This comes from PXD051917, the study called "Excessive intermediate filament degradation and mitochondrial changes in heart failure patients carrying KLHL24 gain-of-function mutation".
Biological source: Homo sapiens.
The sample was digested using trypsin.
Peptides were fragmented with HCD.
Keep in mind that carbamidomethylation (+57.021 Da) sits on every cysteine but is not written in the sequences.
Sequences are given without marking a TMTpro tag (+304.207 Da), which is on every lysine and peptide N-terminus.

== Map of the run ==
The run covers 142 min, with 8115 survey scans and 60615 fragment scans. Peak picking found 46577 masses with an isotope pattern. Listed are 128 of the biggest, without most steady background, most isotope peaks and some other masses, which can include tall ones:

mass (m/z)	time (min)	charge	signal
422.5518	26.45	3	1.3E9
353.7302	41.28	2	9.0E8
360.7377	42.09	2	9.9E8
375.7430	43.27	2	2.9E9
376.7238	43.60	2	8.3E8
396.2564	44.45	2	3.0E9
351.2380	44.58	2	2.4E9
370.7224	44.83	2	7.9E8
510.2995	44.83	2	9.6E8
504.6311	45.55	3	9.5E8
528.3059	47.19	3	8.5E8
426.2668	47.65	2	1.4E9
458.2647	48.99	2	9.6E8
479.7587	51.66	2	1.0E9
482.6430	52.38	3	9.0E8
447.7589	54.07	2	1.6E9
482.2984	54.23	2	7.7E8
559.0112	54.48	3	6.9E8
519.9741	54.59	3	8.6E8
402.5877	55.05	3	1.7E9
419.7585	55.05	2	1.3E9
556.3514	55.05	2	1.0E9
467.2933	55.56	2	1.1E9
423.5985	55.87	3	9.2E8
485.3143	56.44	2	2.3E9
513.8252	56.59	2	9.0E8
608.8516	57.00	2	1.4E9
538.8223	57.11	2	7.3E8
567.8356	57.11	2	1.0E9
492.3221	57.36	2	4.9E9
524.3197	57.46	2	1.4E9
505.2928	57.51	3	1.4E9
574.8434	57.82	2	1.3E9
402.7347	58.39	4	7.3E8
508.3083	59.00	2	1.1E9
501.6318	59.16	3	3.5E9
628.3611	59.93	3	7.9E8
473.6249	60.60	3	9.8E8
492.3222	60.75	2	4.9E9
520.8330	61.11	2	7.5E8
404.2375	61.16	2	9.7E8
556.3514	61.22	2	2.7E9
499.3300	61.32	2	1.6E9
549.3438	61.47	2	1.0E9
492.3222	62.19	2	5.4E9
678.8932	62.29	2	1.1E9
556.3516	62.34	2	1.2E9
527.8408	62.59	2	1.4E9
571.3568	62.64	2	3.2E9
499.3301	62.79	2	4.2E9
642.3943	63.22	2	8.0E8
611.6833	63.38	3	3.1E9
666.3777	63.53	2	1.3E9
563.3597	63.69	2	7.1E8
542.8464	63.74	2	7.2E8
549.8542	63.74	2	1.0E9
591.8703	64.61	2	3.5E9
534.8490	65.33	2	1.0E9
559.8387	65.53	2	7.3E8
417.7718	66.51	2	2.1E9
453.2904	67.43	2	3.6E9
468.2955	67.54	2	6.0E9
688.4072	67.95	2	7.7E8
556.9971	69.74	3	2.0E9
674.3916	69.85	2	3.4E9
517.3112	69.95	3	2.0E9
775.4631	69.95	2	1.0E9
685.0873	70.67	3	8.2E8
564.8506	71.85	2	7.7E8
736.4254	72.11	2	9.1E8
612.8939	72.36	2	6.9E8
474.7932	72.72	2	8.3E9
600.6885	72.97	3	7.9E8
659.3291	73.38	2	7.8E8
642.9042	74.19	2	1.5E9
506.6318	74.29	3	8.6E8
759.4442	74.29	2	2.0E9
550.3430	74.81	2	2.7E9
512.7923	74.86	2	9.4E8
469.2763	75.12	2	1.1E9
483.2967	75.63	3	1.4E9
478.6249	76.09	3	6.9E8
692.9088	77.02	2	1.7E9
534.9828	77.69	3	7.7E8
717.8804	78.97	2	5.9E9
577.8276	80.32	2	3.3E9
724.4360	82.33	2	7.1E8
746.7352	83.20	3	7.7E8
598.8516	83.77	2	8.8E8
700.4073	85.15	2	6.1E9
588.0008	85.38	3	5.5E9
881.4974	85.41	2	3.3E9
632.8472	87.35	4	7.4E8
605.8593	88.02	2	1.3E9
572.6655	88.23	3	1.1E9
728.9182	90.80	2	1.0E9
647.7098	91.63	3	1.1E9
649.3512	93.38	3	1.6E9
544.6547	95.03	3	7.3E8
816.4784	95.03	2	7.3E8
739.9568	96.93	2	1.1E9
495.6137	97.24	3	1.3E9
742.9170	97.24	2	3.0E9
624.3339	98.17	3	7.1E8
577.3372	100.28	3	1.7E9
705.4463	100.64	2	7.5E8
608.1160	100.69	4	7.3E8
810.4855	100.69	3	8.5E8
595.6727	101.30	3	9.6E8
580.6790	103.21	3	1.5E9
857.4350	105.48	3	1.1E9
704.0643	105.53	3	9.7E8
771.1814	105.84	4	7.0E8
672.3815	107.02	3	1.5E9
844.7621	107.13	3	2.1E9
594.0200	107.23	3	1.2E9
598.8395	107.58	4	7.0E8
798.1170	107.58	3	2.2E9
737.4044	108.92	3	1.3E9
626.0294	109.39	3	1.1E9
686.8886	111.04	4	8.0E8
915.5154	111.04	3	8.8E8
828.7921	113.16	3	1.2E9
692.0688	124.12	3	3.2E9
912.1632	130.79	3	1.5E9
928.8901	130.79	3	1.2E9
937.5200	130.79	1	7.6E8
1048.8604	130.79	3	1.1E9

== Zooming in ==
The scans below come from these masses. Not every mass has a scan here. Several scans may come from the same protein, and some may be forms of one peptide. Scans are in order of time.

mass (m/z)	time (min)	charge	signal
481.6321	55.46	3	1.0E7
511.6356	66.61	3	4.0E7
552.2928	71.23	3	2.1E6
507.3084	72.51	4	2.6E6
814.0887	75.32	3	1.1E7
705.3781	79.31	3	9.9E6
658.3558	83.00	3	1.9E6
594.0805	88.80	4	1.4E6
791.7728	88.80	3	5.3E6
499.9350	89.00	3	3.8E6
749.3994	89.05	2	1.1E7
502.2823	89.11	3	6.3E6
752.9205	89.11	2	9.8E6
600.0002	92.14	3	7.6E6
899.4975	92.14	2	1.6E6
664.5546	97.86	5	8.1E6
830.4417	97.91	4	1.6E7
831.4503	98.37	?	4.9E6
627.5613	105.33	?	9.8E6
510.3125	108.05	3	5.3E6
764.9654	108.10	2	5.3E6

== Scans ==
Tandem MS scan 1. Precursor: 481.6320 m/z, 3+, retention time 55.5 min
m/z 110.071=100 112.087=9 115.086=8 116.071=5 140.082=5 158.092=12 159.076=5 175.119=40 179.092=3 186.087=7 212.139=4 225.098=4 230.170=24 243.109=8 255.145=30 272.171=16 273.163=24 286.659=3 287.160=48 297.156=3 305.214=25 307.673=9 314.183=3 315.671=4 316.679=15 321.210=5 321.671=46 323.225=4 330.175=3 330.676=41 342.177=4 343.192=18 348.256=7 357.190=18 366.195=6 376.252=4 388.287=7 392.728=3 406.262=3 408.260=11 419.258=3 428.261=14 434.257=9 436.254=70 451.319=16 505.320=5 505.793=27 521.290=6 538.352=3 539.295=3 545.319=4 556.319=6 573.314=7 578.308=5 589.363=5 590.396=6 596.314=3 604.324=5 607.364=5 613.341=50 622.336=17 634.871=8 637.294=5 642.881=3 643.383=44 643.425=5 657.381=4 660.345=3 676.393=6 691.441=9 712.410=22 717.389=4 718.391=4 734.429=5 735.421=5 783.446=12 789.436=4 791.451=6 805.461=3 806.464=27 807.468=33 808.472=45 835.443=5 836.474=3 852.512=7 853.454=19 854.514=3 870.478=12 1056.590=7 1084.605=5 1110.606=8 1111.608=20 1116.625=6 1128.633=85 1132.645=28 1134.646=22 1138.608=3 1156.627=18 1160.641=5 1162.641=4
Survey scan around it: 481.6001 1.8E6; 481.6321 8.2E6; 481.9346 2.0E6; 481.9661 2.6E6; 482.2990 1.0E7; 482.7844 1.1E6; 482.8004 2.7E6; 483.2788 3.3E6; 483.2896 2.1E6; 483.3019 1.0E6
First choice: ESTITRK (fairly confident)
Protein: Fatty acid-binding protein 5 (FABP5, Q01469) (or a close relative)
Matched peaks:
808.472 a5
305.214 intact tag
622.336 b3
451.319 y1
691.441 y3-NH3
434.257 b1
112.087 R-NH3 immonium
590.396 y2-NH3
521.290 b2
604.324 b3-H2O
505.320 y6++
735.421 b4
836.474 b5
406.262 a1
Looks chimeric with: MHSAVGQGVPR, 3+, precursor 481.60. Ions: y1 175.119, y2 272.171, y4 428.261, y5 556.319, b2 573.314, y6 613.341, b3 660.345, y7 712.410, y8 783.446, y9 870.478

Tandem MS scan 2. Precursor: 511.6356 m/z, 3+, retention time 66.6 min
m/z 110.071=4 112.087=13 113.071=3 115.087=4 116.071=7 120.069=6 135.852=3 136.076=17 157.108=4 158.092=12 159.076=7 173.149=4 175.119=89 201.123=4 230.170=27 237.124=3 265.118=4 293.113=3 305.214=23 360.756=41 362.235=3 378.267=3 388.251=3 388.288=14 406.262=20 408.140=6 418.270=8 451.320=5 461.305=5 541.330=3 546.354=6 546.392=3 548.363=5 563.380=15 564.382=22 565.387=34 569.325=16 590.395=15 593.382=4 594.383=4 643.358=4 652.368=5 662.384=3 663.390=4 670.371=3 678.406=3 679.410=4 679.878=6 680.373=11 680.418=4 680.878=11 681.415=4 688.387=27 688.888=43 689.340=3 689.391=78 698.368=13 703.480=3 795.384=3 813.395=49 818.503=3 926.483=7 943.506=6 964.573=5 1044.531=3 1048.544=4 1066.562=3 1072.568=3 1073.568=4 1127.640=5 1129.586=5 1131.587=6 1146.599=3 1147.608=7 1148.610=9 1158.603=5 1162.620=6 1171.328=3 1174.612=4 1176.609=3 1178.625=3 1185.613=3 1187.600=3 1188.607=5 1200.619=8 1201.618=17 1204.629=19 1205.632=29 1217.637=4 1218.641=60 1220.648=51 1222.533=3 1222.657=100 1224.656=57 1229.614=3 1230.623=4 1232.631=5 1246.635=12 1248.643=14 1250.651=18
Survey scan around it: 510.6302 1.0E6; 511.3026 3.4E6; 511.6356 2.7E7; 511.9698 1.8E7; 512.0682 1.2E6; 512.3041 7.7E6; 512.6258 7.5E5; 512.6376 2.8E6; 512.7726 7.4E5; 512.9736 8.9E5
First choice: TYEDLKR (confident)
Protein: Splicing factor 3A subunit 3 (SF3A3, Q12874)
Matched peaks:
175.119 y1
813.395 b4
360.756 y3++
305.214 intact tag
406.262 b1
136.076 Y immonium
569.325 b2
590.395 y2-NH3
698.368 b3
112.087 R-NH3 immonium
158.092 y1-NH3
418.270 y4++
926.483 b5
408.140 internal YED
964.573 y5
1127.640 y6
157.108 y1-H2O
541.330 a2
703.480 y3-NH3
818.503 y4-NH3
795.384 b4-H2O
378.267 a1
670.371 a3

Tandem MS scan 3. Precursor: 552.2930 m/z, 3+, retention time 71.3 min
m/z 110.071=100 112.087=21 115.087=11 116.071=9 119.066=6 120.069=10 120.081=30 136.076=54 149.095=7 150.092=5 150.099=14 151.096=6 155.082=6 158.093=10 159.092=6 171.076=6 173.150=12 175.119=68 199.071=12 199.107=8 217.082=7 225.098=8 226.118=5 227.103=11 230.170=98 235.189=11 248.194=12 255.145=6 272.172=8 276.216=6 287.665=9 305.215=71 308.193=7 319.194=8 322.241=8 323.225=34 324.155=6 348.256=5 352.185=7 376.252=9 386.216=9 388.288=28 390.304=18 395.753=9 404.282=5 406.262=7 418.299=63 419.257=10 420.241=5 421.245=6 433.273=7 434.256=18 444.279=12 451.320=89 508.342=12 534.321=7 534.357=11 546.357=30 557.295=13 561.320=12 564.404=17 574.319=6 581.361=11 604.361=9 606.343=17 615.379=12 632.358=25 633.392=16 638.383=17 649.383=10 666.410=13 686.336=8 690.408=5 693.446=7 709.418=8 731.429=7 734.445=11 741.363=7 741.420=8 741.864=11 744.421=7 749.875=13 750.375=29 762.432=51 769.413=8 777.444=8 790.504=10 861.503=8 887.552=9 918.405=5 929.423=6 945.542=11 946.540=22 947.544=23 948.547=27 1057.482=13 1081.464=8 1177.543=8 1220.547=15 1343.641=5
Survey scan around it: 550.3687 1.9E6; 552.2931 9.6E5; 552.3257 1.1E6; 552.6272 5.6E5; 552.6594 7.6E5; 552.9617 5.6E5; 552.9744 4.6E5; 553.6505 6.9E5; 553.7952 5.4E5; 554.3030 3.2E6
First choice: LYGANEEGWRR (confident)
Protein: Cathepsin L2 (CTSV, O60911)
Matched peaks:
305.215 intact tag
175.119 y1
418.299 b1
136.076 Y immonium
112.087 R-NH3 immonium
390.304 a1
638.383 b3
1220.547 y10-NH3
1057.482 y9-NH3
557.295 y4-NH3
581.361 b2
158.093 y1-NH3
287.665 y4++
686.336 y5-NH3
709.418 b4
352.185 y5++
159.092 W immonium
574.319 y4
929.423 y7-NH3
Looks chimeric with: LQSEVQNTK, 3+, precursor 552.33. Ions: y1 451.320, b2 546.357, b3 633.392, y3 666.410, b4 762.432, b5 861.503

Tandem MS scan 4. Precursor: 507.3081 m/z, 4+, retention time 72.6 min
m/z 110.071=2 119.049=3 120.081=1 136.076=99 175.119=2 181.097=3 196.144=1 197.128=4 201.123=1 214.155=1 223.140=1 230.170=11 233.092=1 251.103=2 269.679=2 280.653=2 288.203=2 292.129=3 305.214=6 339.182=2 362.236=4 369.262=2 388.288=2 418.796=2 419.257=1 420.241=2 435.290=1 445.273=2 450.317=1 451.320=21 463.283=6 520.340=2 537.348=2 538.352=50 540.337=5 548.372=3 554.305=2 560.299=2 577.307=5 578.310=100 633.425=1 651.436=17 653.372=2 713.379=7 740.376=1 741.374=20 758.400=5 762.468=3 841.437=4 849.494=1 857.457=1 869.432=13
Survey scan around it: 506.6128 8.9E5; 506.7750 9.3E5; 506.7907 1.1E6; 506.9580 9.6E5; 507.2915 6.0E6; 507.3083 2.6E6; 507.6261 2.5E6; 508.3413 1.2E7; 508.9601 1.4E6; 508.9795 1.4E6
First choice: KVQDPPVVHELR isolated at M+1 (fairly confident)
Protein: DnaJ homolog subfamily B member 5 (DNAJB5, O75953)
Matched peaks:
305.214 intact tag
540.337 b4++
175.119 y1
110.071 H immonium
369.262 b1++
554.305 y4
653.372 y5
418.796 b2++
288.203 y2
849.494 y7

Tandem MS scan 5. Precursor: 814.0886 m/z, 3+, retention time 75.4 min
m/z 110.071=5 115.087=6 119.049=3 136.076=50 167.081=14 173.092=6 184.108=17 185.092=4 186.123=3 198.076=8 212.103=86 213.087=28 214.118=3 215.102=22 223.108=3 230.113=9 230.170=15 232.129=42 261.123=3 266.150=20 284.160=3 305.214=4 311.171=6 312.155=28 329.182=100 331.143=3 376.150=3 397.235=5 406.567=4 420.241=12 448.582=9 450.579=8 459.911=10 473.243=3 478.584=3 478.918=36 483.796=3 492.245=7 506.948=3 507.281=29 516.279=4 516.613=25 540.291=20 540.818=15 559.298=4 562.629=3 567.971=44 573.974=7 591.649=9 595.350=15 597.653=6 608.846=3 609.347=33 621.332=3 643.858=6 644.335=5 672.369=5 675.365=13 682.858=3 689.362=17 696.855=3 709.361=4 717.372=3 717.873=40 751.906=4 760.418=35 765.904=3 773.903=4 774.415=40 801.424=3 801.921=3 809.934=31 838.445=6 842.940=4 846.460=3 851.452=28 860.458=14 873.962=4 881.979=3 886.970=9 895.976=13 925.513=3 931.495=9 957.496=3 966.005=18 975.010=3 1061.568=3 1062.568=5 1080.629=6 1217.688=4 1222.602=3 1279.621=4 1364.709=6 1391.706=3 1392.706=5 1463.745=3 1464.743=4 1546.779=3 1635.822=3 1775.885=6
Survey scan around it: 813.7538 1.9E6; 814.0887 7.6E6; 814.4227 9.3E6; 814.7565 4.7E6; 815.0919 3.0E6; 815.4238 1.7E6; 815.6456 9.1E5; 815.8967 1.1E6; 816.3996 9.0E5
First choice: DKNNHCGIATAASYPNV (confident)
Protein: Cathepsin L2 (CTSV, O60911)
Matched peaks:
329.182 y3
212.103 internal PN
136.076 Y immonium
232.129 y2
717.873 b7++
774.415 b8++
609.347 b5++
809.934 b9++
312.155 y3-NH3
851.452 b10-H2O++
215.102 y2-NH3
966.005 b13-H2O++
689.362 b6++
184.108 internal PN-CO
540.818 b4++
860.458 b10++
895.976 b11++
420.241 b1
931.495 b12++
886.970 b11-H2O++
230.113 internal AAS
492.245 y4
1080.629 b4
173.092 internal AT
311.171 y3-H2O
110.071 H immonium
709.361 b7-NH3++
305.214 intact tag
1217.688 b5
765.904 b8-NH3++
801.921 b9-NH3++ 13C
331.143 internal CGI
261.123 internal YP
801.424 b9-NH3++
214.118 y2-H2O
975.010 b13++
483.796 b3++

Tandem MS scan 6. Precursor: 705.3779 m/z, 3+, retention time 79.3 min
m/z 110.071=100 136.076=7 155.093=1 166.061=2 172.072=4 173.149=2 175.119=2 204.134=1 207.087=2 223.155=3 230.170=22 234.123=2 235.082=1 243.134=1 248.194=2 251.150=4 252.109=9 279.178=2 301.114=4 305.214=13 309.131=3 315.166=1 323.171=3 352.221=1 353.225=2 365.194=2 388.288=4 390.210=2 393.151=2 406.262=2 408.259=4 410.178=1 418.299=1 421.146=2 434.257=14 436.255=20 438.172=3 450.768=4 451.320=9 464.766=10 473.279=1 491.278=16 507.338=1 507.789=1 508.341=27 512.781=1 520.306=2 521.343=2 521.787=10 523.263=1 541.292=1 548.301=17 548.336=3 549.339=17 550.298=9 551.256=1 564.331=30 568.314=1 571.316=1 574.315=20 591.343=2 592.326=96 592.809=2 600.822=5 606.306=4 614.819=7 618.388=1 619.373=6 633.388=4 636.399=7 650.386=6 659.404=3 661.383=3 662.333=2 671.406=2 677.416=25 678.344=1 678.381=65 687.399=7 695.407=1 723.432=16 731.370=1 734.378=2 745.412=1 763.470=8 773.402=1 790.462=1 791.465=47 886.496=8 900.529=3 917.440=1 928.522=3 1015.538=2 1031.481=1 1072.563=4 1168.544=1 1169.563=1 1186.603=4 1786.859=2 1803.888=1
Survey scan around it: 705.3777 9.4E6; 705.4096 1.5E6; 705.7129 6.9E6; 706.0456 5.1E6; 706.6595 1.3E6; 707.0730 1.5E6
First choice: MIELHNGEYSQGK (confident)
Protein: Cathepsin L2 (CTSV, O60911)
Matched peaks:
110.071 H immonium
678.381 b3
791.465 b4
508.341 y2
436.255 b1
549.339 b2
723.432 y4
305.214 intact tag
464.766 b5++
521.787 b6++
451.320 y1
550.298 b7++
252.109 internal HN
763.470 a4
886.496 y5
636.399 y3
136.076 Y immonium
614.819 b8++
650.386 a3
619.373 y3-NH3
606.306 b8-NH3++
251.150 internal LH
172.072 internal NG
1072.563 y7
1186.603 y8
301.114 internal NGE
408.259 a1
223.155 internal LH-CO
928.522 b5
900.529 a5
438.172 internal HNGE
309.131 internal HNG
521.343 a2
1015.538 y6
662.333 y9++
365.194 internal LHN
618.388 y3-H2O
541.292 b7-H2O++
243.134 internal IE
512.781 b6-H2O++

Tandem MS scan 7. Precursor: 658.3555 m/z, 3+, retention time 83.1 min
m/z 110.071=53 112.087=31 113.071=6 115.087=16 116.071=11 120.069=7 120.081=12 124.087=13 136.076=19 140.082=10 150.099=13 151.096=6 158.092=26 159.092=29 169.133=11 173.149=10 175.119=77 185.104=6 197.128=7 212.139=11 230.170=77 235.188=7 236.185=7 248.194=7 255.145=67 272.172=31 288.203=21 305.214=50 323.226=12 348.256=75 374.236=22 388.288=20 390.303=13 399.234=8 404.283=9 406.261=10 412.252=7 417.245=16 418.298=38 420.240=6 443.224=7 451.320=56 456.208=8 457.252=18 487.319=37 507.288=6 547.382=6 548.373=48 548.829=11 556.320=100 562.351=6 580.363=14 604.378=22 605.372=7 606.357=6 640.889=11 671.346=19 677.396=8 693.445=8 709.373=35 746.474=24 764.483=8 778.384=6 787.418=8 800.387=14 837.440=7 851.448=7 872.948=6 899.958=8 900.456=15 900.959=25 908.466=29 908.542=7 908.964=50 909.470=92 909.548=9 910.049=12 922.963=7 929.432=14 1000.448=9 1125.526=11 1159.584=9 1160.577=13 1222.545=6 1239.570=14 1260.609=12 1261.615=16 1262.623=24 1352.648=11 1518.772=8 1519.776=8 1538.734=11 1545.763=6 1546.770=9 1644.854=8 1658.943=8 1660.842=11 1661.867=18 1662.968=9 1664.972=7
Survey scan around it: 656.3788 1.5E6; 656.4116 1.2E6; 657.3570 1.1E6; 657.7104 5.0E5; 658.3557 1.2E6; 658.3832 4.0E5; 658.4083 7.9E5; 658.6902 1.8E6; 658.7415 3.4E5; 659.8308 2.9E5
First choice: IWLNGREEDVGQPR (confident)
Protein: Diphosphomevalonate decarboxylase (MVD, P53602)
Matched peaks:
556.320 y5
175.119 y1
255.145 y2-NH3
305.214 intact tag
418.298 b1
709.373 b9++
112.087 R-NH3 immonium
272.172 y2
159.092 W immonium
158.092 y1-NH3
604.378 b2
671.346 y6
457.252 y4
929.432 y8
1239.570 y11-NH3
800.387 y7
390.303 a1
1125.526 y10-NH3
1538.734 y13-NH3
1352.648 y12-NH3
787.418 b11++
851.448 b12++
778.384 y13++

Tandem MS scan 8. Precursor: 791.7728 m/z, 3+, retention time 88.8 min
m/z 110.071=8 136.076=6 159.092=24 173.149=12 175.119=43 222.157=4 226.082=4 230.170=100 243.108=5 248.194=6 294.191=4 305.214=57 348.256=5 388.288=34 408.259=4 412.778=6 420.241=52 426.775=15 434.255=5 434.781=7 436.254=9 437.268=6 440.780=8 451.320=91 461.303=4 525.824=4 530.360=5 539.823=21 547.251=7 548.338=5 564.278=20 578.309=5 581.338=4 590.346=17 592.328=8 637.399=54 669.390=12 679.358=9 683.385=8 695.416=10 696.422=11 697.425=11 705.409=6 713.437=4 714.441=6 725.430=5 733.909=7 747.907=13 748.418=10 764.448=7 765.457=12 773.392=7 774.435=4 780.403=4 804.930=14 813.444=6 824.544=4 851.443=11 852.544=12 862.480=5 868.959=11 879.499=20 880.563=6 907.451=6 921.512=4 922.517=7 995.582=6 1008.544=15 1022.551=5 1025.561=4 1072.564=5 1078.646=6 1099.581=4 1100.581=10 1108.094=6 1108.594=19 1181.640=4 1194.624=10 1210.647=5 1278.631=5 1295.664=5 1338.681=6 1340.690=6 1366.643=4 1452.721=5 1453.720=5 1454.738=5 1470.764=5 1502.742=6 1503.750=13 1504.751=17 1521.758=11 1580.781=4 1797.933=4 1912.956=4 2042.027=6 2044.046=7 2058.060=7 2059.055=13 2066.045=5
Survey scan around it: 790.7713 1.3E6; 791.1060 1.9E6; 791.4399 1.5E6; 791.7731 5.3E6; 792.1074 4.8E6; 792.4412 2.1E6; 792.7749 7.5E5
First choice: DKPETWENQWK (confident)
Protein: Methylsterol monooxygenase 1 (MSMO1, Q15800)
Matched peaks:
451.320 y1
305.214 intact tag
637.399 y2
420.241 b1
159.092 W immonium
539.823 b4++
879.499 y4
590.346 b5++
1504.751 y9-NH3
426.775 b2++
1008.544 y5
804.930 b8++
747.907 b7++
1503.750 y9-H2O
852.544 b2
765.457 y3
1521.758 y9
868.959 b9++
1194.624 y6
683.385 b6++
1078.646 b4
862.480 y4-NH3
1295.664 y7
243.108 internal NQ
530.360 internal KP
581.338 b5-H2O++
824.544 a2

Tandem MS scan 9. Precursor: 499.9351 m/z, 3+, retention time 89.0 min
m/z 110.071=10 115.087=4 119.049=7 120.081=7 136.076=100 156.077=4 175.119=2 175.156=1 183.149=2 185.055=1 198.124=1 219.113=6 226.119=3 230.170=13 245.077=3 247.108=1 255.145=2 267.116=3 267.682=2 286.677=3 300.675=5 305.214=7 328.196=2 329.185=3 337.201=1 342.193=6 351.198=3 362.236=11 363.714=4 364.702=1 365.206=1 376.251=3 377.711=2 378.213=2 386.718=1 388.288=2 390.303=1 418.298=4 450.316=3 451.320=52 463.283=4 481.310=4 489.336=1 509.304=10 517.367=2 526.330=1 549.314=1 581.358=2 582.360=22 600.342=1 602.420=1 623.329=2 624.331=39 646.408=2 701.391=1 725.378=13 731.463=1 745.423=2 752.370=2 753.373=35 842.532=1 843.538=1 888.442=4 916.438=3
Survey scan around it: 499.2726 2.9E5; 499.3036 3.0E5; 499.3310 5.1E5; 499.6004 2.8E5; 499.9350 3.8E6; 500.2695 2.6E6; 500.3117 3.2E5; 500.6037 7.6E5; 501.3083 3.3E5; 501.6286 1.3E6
First choice: GFDEYMK (confident)
Protein: Fatty acid-binding protein 5 (FABP5, Q01469)
Matched peaks:
136.076 Y immonium
451.320 y1
624.331 b3
753.373 b4
582.360 y2
725.378 a4
362.236 b1
509.304 b2
305.214 intact tag
120.081 F immonium
481.310 a2
888.442 a5
245.077 internal DE
916.438 b5
745.423 y3
364.702 y3-NH3++

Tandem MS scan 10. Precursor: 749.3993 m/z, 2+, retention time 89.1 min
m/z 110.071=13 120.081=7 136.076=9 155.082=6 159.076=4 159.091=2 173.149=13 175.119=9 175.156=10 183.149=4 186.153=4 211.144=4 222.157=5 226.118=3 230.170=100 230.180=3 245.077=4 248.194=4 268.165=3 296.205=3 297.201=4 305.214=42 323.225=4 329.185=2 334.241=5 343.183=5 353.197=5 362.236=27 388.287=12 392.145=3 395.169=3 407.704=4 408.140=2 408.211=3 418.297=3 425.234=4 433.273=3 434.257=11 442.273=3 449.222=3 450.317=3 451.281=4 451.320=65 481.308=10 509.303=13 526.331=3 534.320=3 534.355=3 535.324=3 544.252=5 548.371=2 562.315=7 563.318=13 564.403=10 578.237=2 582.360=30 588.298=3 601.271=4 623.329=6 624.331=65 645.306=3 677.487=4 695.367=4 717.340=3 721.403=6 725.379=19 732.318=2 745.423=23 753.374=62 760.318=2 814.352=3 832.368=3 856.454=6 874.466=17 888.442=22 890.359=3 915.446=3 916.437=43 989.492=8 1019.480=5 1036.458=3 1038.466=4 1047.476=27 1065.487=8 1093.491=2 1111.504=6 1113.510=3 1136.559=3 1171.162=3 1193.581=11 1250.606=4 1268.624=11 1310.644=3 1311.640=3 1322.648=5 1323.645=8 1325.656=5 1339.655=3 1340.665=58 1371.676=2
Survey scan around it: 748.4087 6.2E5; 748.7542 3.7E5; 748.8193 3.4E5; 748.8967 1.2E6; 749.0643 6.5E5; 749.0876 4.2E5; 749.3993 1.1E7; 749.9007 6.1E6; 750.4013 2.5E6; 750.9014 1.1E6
The same neutral mass as scan 9, at another charge and at about the same time. Shared peaks include that scan's b1, b2, b3, b4, b5, y1, y2 and y3.
First choice: GFDEYMK (confident)
Protein: Fatty acid-binding protein 5 (FABP5, Q01469)
Matched peaks:
451.320 y1
624.331 b3
753.374 b4
916.437 b5
305.214 intact tag
582.360 y2
362.236 b1
1047.476 b6
745.423 y3
888.442 a5
725.379 a4
874.466 y4
509.303 b2
481.308 a2
136.076 Y immonium
989.492 y5
120.081 F immonium
856.454 y4-H2O
334.241 a1
1019.480 a6
245.077 internal DE
392.145 internal FDE
1136.559 y6
408.140 internal DEY

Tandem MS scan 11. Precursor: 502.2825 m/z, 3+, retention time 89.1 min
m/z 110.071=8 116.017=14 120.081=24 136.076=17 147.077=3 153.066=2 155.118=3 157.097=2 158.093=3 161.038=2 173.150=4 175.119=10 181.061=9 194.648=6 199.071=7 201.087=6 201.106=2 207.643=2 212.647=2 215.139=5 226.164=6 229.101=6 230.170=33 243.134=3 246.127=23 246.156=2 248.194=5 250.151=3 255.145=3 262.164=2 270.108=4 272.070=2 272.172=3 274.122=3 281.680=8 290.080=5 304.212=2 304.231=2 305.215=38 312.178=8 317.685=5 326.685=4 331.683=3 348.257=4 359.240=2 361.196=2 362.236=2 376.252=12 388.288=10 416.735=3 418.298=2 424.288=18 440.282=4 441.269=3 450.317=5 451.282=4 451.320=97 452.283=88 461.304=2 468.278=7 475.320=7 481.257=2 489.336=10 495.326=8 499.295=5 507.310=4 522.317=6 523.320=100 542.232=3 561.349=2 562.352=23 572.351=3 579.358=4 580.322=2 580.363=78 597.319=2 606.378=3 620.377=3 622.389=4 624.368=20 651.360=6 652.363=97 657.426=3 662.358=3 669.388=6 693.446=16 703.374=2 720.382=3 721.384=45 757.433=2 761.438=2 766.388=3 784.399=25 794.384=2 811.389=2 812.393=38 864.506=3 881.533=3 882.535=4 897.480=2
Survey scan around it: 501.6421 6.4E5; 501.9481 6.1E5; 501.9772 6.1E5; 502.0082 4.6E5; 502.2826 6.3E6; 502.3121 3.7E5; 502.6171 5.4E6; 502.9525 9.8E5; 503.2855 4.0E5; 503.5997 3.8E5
First choice: FAECLEK (confident)
Protein: Serine/arginine repetitive matrix protein 1 (SRRM1, Q8IYB3)
Matched peaks:
523.320 b2
451.320 y1
652.363 b3
452.283 b1
580.363 y2
305.215 intact tag
812.393 b4
784.399 a4
120.081 F immonium
246.127 internal CL-CO
562.352 y2-H2O
624.368 a3
424.288 a1
693.446 y3
281.680 y2-H2O++
495.326 a2
201.087 internal AE
226.164 y1++
215.139 internal LE-CO
290.080 internal EC
243.134 internal LE
274.122 internal CL
272.070 internal EC-H2O
794.384 b4-H2O

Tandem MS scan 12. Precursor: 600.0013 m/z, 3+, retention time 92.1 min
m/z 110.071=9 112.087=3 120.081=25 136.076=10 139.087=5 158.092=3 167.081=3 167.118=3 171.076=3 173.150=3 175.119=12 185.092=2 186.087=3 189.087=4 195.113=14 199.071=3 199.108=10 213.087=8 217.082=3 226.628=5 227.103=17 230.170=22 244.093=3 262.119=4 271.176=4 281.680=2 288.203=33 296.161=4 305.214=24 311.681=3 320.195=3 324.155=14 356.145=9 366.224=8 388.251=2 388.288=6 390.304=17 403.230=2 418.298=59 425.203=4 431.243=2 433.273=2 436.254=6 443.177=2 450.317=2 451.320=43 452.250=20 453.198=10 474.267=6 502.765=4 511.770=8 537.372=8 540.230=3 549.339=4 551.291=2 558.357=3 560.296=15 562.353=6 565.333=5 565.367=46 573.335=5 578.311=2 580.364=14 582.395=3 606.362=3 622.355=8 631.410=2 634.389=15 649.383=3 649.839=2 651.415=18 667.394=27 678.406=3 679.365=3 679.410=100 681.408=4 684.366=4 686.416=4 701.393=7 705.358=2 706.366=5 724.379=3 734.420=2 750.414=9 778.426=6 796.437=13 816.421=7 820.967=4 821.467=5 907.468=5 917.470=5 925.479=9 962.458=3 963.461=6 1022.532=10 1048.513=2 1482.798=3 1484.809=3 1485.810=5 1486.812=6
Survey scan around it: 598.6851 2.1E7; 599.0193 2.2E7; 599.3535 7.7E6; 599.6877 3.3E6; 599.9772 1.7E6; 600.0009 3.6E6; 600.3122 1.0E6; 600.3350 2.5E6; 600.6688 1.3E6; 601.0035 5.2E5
First choice: LFNPPEESEK (confident)
Protein: COX assembly mitochondrial protein 2 homolog (CMC2, Q9NRP2)
Matched peaks:
679.410 b3
418.298 b1
565.367 b2
451.320 y1
667.394 y3
120.081 F immonium
305.214 intact tag
651.415 a3
227.103 internal PE
390.304 a1
560.296 y7++
580.364 y2
324.155 internal PPE
195.113 internal PP
796.437 y4
1022.532 y6
199.108 internal PE-CO
453.198 internal PPEE
356.145 internal PEE
925.479 y5
537.372 a2
511.770 y6++
778.426 y4-H2O
562.353 y2-H2O
907.468 y5-H2O
262.119 internal FN
502.765 y6-H2O++
189.087 internal ES-CO
199.071 internal ES-H2O
217.082 internal ES
167.118 internal PP-CO
540.230 internal PPEES
649.383 y3-H2O
443.177 internal PEES
281.680 y2-H2O++
551.291 y7-H2O++
Looks chimeric with: M(+15.99)LGQMTDQVADLR, 3+, precursor 599.98. Ions: y1 175.119, y2 288.203, y3 403.230, y4 474.267, b2 565.333, y5 573.335, b3 622.355, y6 701.393, b4 750.414, y7 816.421, y8 917.470, y9 1048.513

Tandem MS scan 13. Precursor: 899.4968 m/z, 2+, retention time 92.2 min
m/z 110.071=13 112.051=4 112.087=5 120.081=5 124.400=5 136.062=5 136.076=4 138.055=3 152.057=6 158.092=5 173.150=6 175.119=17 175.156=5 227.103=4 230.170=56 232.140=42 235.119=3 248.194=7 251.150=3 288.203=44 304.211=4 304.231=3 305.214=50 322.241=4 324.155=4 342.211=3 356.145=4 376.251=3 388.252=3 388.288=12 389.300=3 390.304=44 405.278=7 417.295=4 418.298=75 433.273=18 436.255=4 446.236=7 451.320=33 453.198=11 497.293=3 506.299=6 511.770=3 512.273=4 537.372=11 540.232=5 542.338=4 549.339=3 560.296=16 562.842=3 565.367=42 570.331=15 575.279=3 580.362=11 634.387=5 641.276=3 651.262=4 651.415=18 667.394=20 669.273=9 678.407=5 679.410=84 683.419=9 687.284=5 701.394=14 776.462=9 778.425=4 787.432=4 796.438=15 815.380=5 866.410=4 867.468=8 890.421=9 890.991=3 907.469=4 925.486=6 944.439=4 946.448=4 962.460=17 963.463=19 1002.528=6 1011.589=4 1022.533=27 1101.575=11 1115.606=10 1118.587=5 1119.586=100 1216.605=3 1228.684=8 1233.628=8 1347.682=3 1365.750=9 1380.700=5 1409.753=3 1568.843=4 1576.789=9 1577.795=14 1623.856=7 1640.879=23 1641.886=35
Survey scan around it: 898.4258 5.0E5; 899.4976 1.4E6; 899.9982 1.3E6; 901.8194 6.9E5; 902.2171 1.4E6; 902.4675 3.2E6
The same neutral mass as scan 12, in a different charge state and at about the same time. Recurring here: scan 12's y1, y2, y3, y4, y5, y6, y6++ and y7++.
First choice: LFNPPEESEK (confident)
Protein: COX assembly mitochondrial protein 2 homolog (CMC2, Q9NRP2)
Matched peaks:
1119.586 y7
679.410 b3
418.298 b1
305.214 intact tag
390.304 a1
565.367 b2
451.320 y1
1022.533 y6
667.394 y3
651.415 a3
560.296 y7++
796.438 y4
580.362 y2
1101.575 y7-H2O
537.372 a2
453.198 internal PPEE
669.273 internal PPEESE
776.462 b4
1233.628 y8
925.486 y5
120.081 F immonium
1380.700 y9
540.232 internal PPEES
778.425 y4-H2O
512.273 y6++ 13C
356.145 internal PEE
227.103 internal PE
907.469 y5-H2O
324.155 internal PPE
511.770 y6++
1216.605 y8-NH3
890.991 parent-NH3++
1347.682 b9

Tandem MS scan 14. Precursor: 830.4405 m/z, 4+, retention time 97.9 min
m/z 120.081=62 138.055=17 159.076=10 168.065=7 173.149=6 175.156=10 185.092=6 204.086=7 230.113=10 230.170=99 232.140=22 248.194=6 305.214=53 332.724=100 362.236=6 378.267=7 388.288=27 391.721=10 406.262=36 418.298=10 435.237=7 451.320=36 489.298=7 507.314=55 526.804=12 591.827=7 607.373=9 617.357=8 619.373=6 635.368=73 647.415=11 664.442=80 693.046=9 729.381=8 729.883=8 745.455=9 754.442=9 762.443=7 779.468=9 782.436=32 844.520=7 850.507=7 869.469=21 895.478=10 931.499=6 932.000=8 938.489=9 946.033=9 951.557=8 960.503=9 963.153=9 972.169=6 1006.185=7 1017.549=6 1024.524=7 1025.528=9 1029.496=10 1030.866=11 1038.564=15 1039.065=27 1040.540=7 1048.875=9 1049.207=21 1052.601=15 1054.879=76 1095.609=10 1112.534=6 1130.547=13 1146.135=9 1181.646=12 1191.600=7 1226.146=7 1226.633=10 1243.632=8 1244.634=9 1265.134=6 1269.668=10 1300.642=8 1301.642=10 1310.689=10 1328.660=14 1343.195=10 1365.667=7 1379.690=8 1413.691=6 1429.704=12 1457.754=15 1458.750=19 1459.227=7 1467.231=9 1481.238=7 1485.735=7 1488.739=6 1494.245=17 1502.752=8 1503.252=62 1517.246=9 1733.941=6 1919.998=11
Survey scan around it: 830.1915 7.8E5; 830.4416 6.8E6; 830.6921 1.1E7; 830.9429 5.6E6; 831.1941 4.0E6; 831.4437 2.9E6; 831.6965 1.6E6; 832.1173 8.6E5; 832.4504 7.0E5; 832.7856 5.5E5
First choice: TTQFSCTLGEKFEETTADGRK (confident)
Protein: Fatty acid-binding protein 5 (FABP5, Q01469)
Matched peaks:
332.724 y3++
664.442 y3
635.368 b3
120.081 F immonium
507.314 b2
305.214 intact tag
451.320 y1
406.262 b1
782.436 b4
1039.065 y13++ 13C
869.469 b5
1458.750 y10 13C
1052.601 y7
1038.564 y13++
1457.754 y10
1130.547 b7
1181.646 y8
526.804 y7++
1429.704 b10
647.415 y3-NH3
1310.689 y9
1301.642 b9 13C
1029.496 b6
230.113 internal TQ
754.442 a4
1244.634 b8 13C
607.373 a3
779.468 y4
729.883 y10++ 13C
932.000 b11++ 13C
1300.642 b9
1243.632 b8
729.381 y10++
617.357 b3-H2O
951.557 y6
489.298 b2-H2O
850.507 y5
762.443 y4-NH3
378.267 a1
1112.534 b7-H2O
619.373 internal GEK
931.499 b11++

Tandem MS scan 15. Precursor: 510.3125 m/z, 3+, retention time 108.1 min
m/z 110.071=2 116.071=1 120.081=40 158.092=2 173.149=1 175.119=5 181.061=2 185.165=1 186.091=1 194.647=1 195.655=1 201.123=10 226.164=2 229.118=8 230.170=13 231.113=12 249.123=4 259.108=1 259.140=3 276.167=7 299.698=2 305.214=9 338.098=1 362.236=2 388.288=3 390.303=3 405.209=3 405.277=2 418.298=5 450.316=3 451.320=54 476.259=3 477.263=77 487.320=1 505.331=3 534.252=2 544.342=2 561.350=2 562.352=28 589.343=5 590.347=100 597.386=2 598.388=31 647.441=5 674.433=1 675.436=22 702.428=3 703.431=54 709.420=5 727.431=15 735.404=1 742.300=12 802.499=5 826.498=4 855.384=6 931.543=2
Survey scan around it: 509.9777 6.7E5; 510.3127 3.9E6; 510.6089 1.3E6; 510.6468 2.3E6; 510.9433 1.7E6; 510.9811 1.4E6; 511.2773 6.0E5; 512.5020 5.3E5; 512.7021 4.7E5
First choice: GDLIVEFK (confident)
Protein: DnaJ homolog subfamily B member 5 (DNAJB5, O75953)
Matched peaks:
590.347 b3
477.263 b2
451.320 y1
703.431 b4
120.081 F immonium
598.388 y2
562.352 a3
675.436 a4
727.431 y3
201.123 internal DL-CO
305.214 intact tag
229.118 internal DL
709.420 y3-H2O
802.499 b5
826.498 y4
299.698 y2++
362.236 b1
226.164 y1++
931.543 b6

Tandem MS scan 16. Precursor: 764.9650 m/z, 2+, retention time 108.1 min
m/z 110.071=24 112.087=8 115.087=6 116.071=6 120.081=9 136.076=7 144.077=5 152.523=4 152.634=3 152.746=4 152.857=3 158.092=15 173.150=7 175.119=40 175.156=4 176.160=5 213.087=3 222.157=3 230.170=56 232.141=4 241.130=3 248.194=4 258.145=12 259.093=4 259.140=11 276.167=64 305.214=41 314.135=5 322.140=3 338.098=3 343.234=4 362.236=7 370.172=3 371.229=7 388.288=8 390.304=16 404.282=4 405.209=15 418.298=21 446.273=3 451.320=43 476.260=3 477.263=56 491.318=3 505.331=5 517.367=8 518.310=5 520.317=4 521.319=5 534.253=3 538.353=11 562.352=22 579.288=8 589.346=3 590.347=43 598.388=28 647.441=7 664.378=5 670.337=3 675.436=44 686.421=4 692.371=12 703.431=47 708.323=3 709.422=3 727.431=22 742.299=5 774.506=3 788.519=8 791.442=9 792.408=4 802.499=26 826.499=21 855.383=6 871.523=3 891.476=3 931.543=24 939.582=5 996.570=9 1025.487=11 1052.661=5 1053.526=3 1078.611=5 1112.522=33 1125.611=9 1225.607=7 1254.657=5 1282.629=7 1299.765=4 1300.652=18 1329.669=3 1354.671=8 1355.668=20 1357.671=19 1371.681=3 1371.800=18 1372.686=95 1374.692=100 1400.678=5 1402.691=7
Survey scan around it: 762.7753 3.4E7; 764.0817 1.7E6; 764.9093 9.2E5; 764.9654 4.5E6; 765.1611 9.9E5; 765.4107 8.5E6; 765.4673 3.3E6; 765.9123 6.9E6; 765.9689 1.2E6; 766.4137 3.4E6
The same neutral mass as scan 15, in a different charge state and at about the same time. The peaks in common include scan 15's b3, b4, b5, b6, y1, y2, y3 and y4.
First choice: GDLIVEFK (confident)
Protein: DnaJ homolog subfamily B member 5 (DNAJB5, O75953)
Matched peaks:
477.263 b2
703.431 b4
675.436 a4
451.320 y1
590.347 b3
305.214 intact tag
598.388 y2
802.499 b5
931.543 b6
562.352 a3
727.431 y3
826.499 y4
120.081 F immonium
362.236 b1
1078.611 b7
1052.661 y6
939.582 y5
709.422 y3-H2O
774.506 a5

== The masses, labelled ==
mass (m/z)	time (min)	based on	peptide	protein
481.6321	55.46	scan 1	ESTITRK	FABP5 (or a close relative)
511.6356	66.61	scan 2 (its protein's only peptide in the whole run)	TYEDLKR	SF3A3 (rests on one peptide)
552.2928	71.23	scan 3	LYGANEEGWRR	CTSV
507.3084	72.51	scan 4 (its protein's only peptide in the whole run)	KVQDPPVVHELR isolated at M+1	DNAJB5 (rests on one peptide)
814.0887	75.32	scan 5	DKNNHCGIATAASYPNV	CTSV
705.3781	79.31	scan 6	MIELHNGEYSQGK	CTSV
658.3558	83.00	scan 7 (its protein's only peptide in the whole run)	IWLNGREEDVGQPR	MVD (rests on one peptide)
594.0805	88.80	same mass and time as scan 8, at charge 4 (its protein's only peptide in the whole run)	DKPETWENQWK	MSMO1 (rests on one peptide)
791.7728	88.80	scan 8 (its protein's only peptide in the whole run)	DKPETWENQWK	MSMO1 (rests on one peptide)
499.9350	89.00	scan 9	GFDEYMK	FABP5
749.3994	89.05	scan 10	GFDEYMK	FABP5
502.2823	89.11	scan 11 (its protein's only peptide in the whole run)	FAECLEK	SRRM1 (rests on one peptide)
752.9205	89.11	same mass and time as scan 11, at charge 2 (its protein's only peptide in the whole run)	FAECLEK	SRRM1 (rests on one peptide)
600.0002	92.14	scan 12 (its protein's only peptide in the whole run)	LFNPPEESEK	CMC2 (rests on one peptide)
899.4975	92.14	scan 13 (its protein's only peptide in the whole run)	LFNPPEESEK	CMC2 (rests on one peptide)
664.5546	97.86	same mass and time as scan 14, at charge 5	TTQFSCTLGEKFEETTADGRK	FABP5
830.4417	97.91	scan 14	TTQFSCTLGEKFEETTADGRK	FABP5
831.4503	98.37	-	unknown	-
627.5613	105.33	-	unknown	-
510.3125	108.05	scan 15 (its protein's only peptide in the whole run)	GDLIVEFK	DNAJB5 (rests on one peptide)
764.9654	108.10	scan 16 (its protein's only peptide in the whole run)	GDLIVEFK	DNAJB5 (rests on one peptide)

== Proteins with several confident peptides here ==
- Scans 1, 9, 10 and 14: 3 peptides of Fatty acid-binding protein 5 (FABP5, Q01469). These scans cover residues 18-24, 62-82 and 104-110 of its 135 residues. 1 of the peptides could also come from a close relative.
- Scans 3, 5 and 6: 3 peptides of Cathepsin L2 (CTSV, O60911). These scans cover residues 39-49, 58-70 and 318-334 of its 334 residues.
- Scans 4, 15 and 16: 2 peptides of DnaJ homolog subfamily B member 5 (DNAJB5, O75953). These scans cover residues 165-176 and 319-326 of its 348 residues.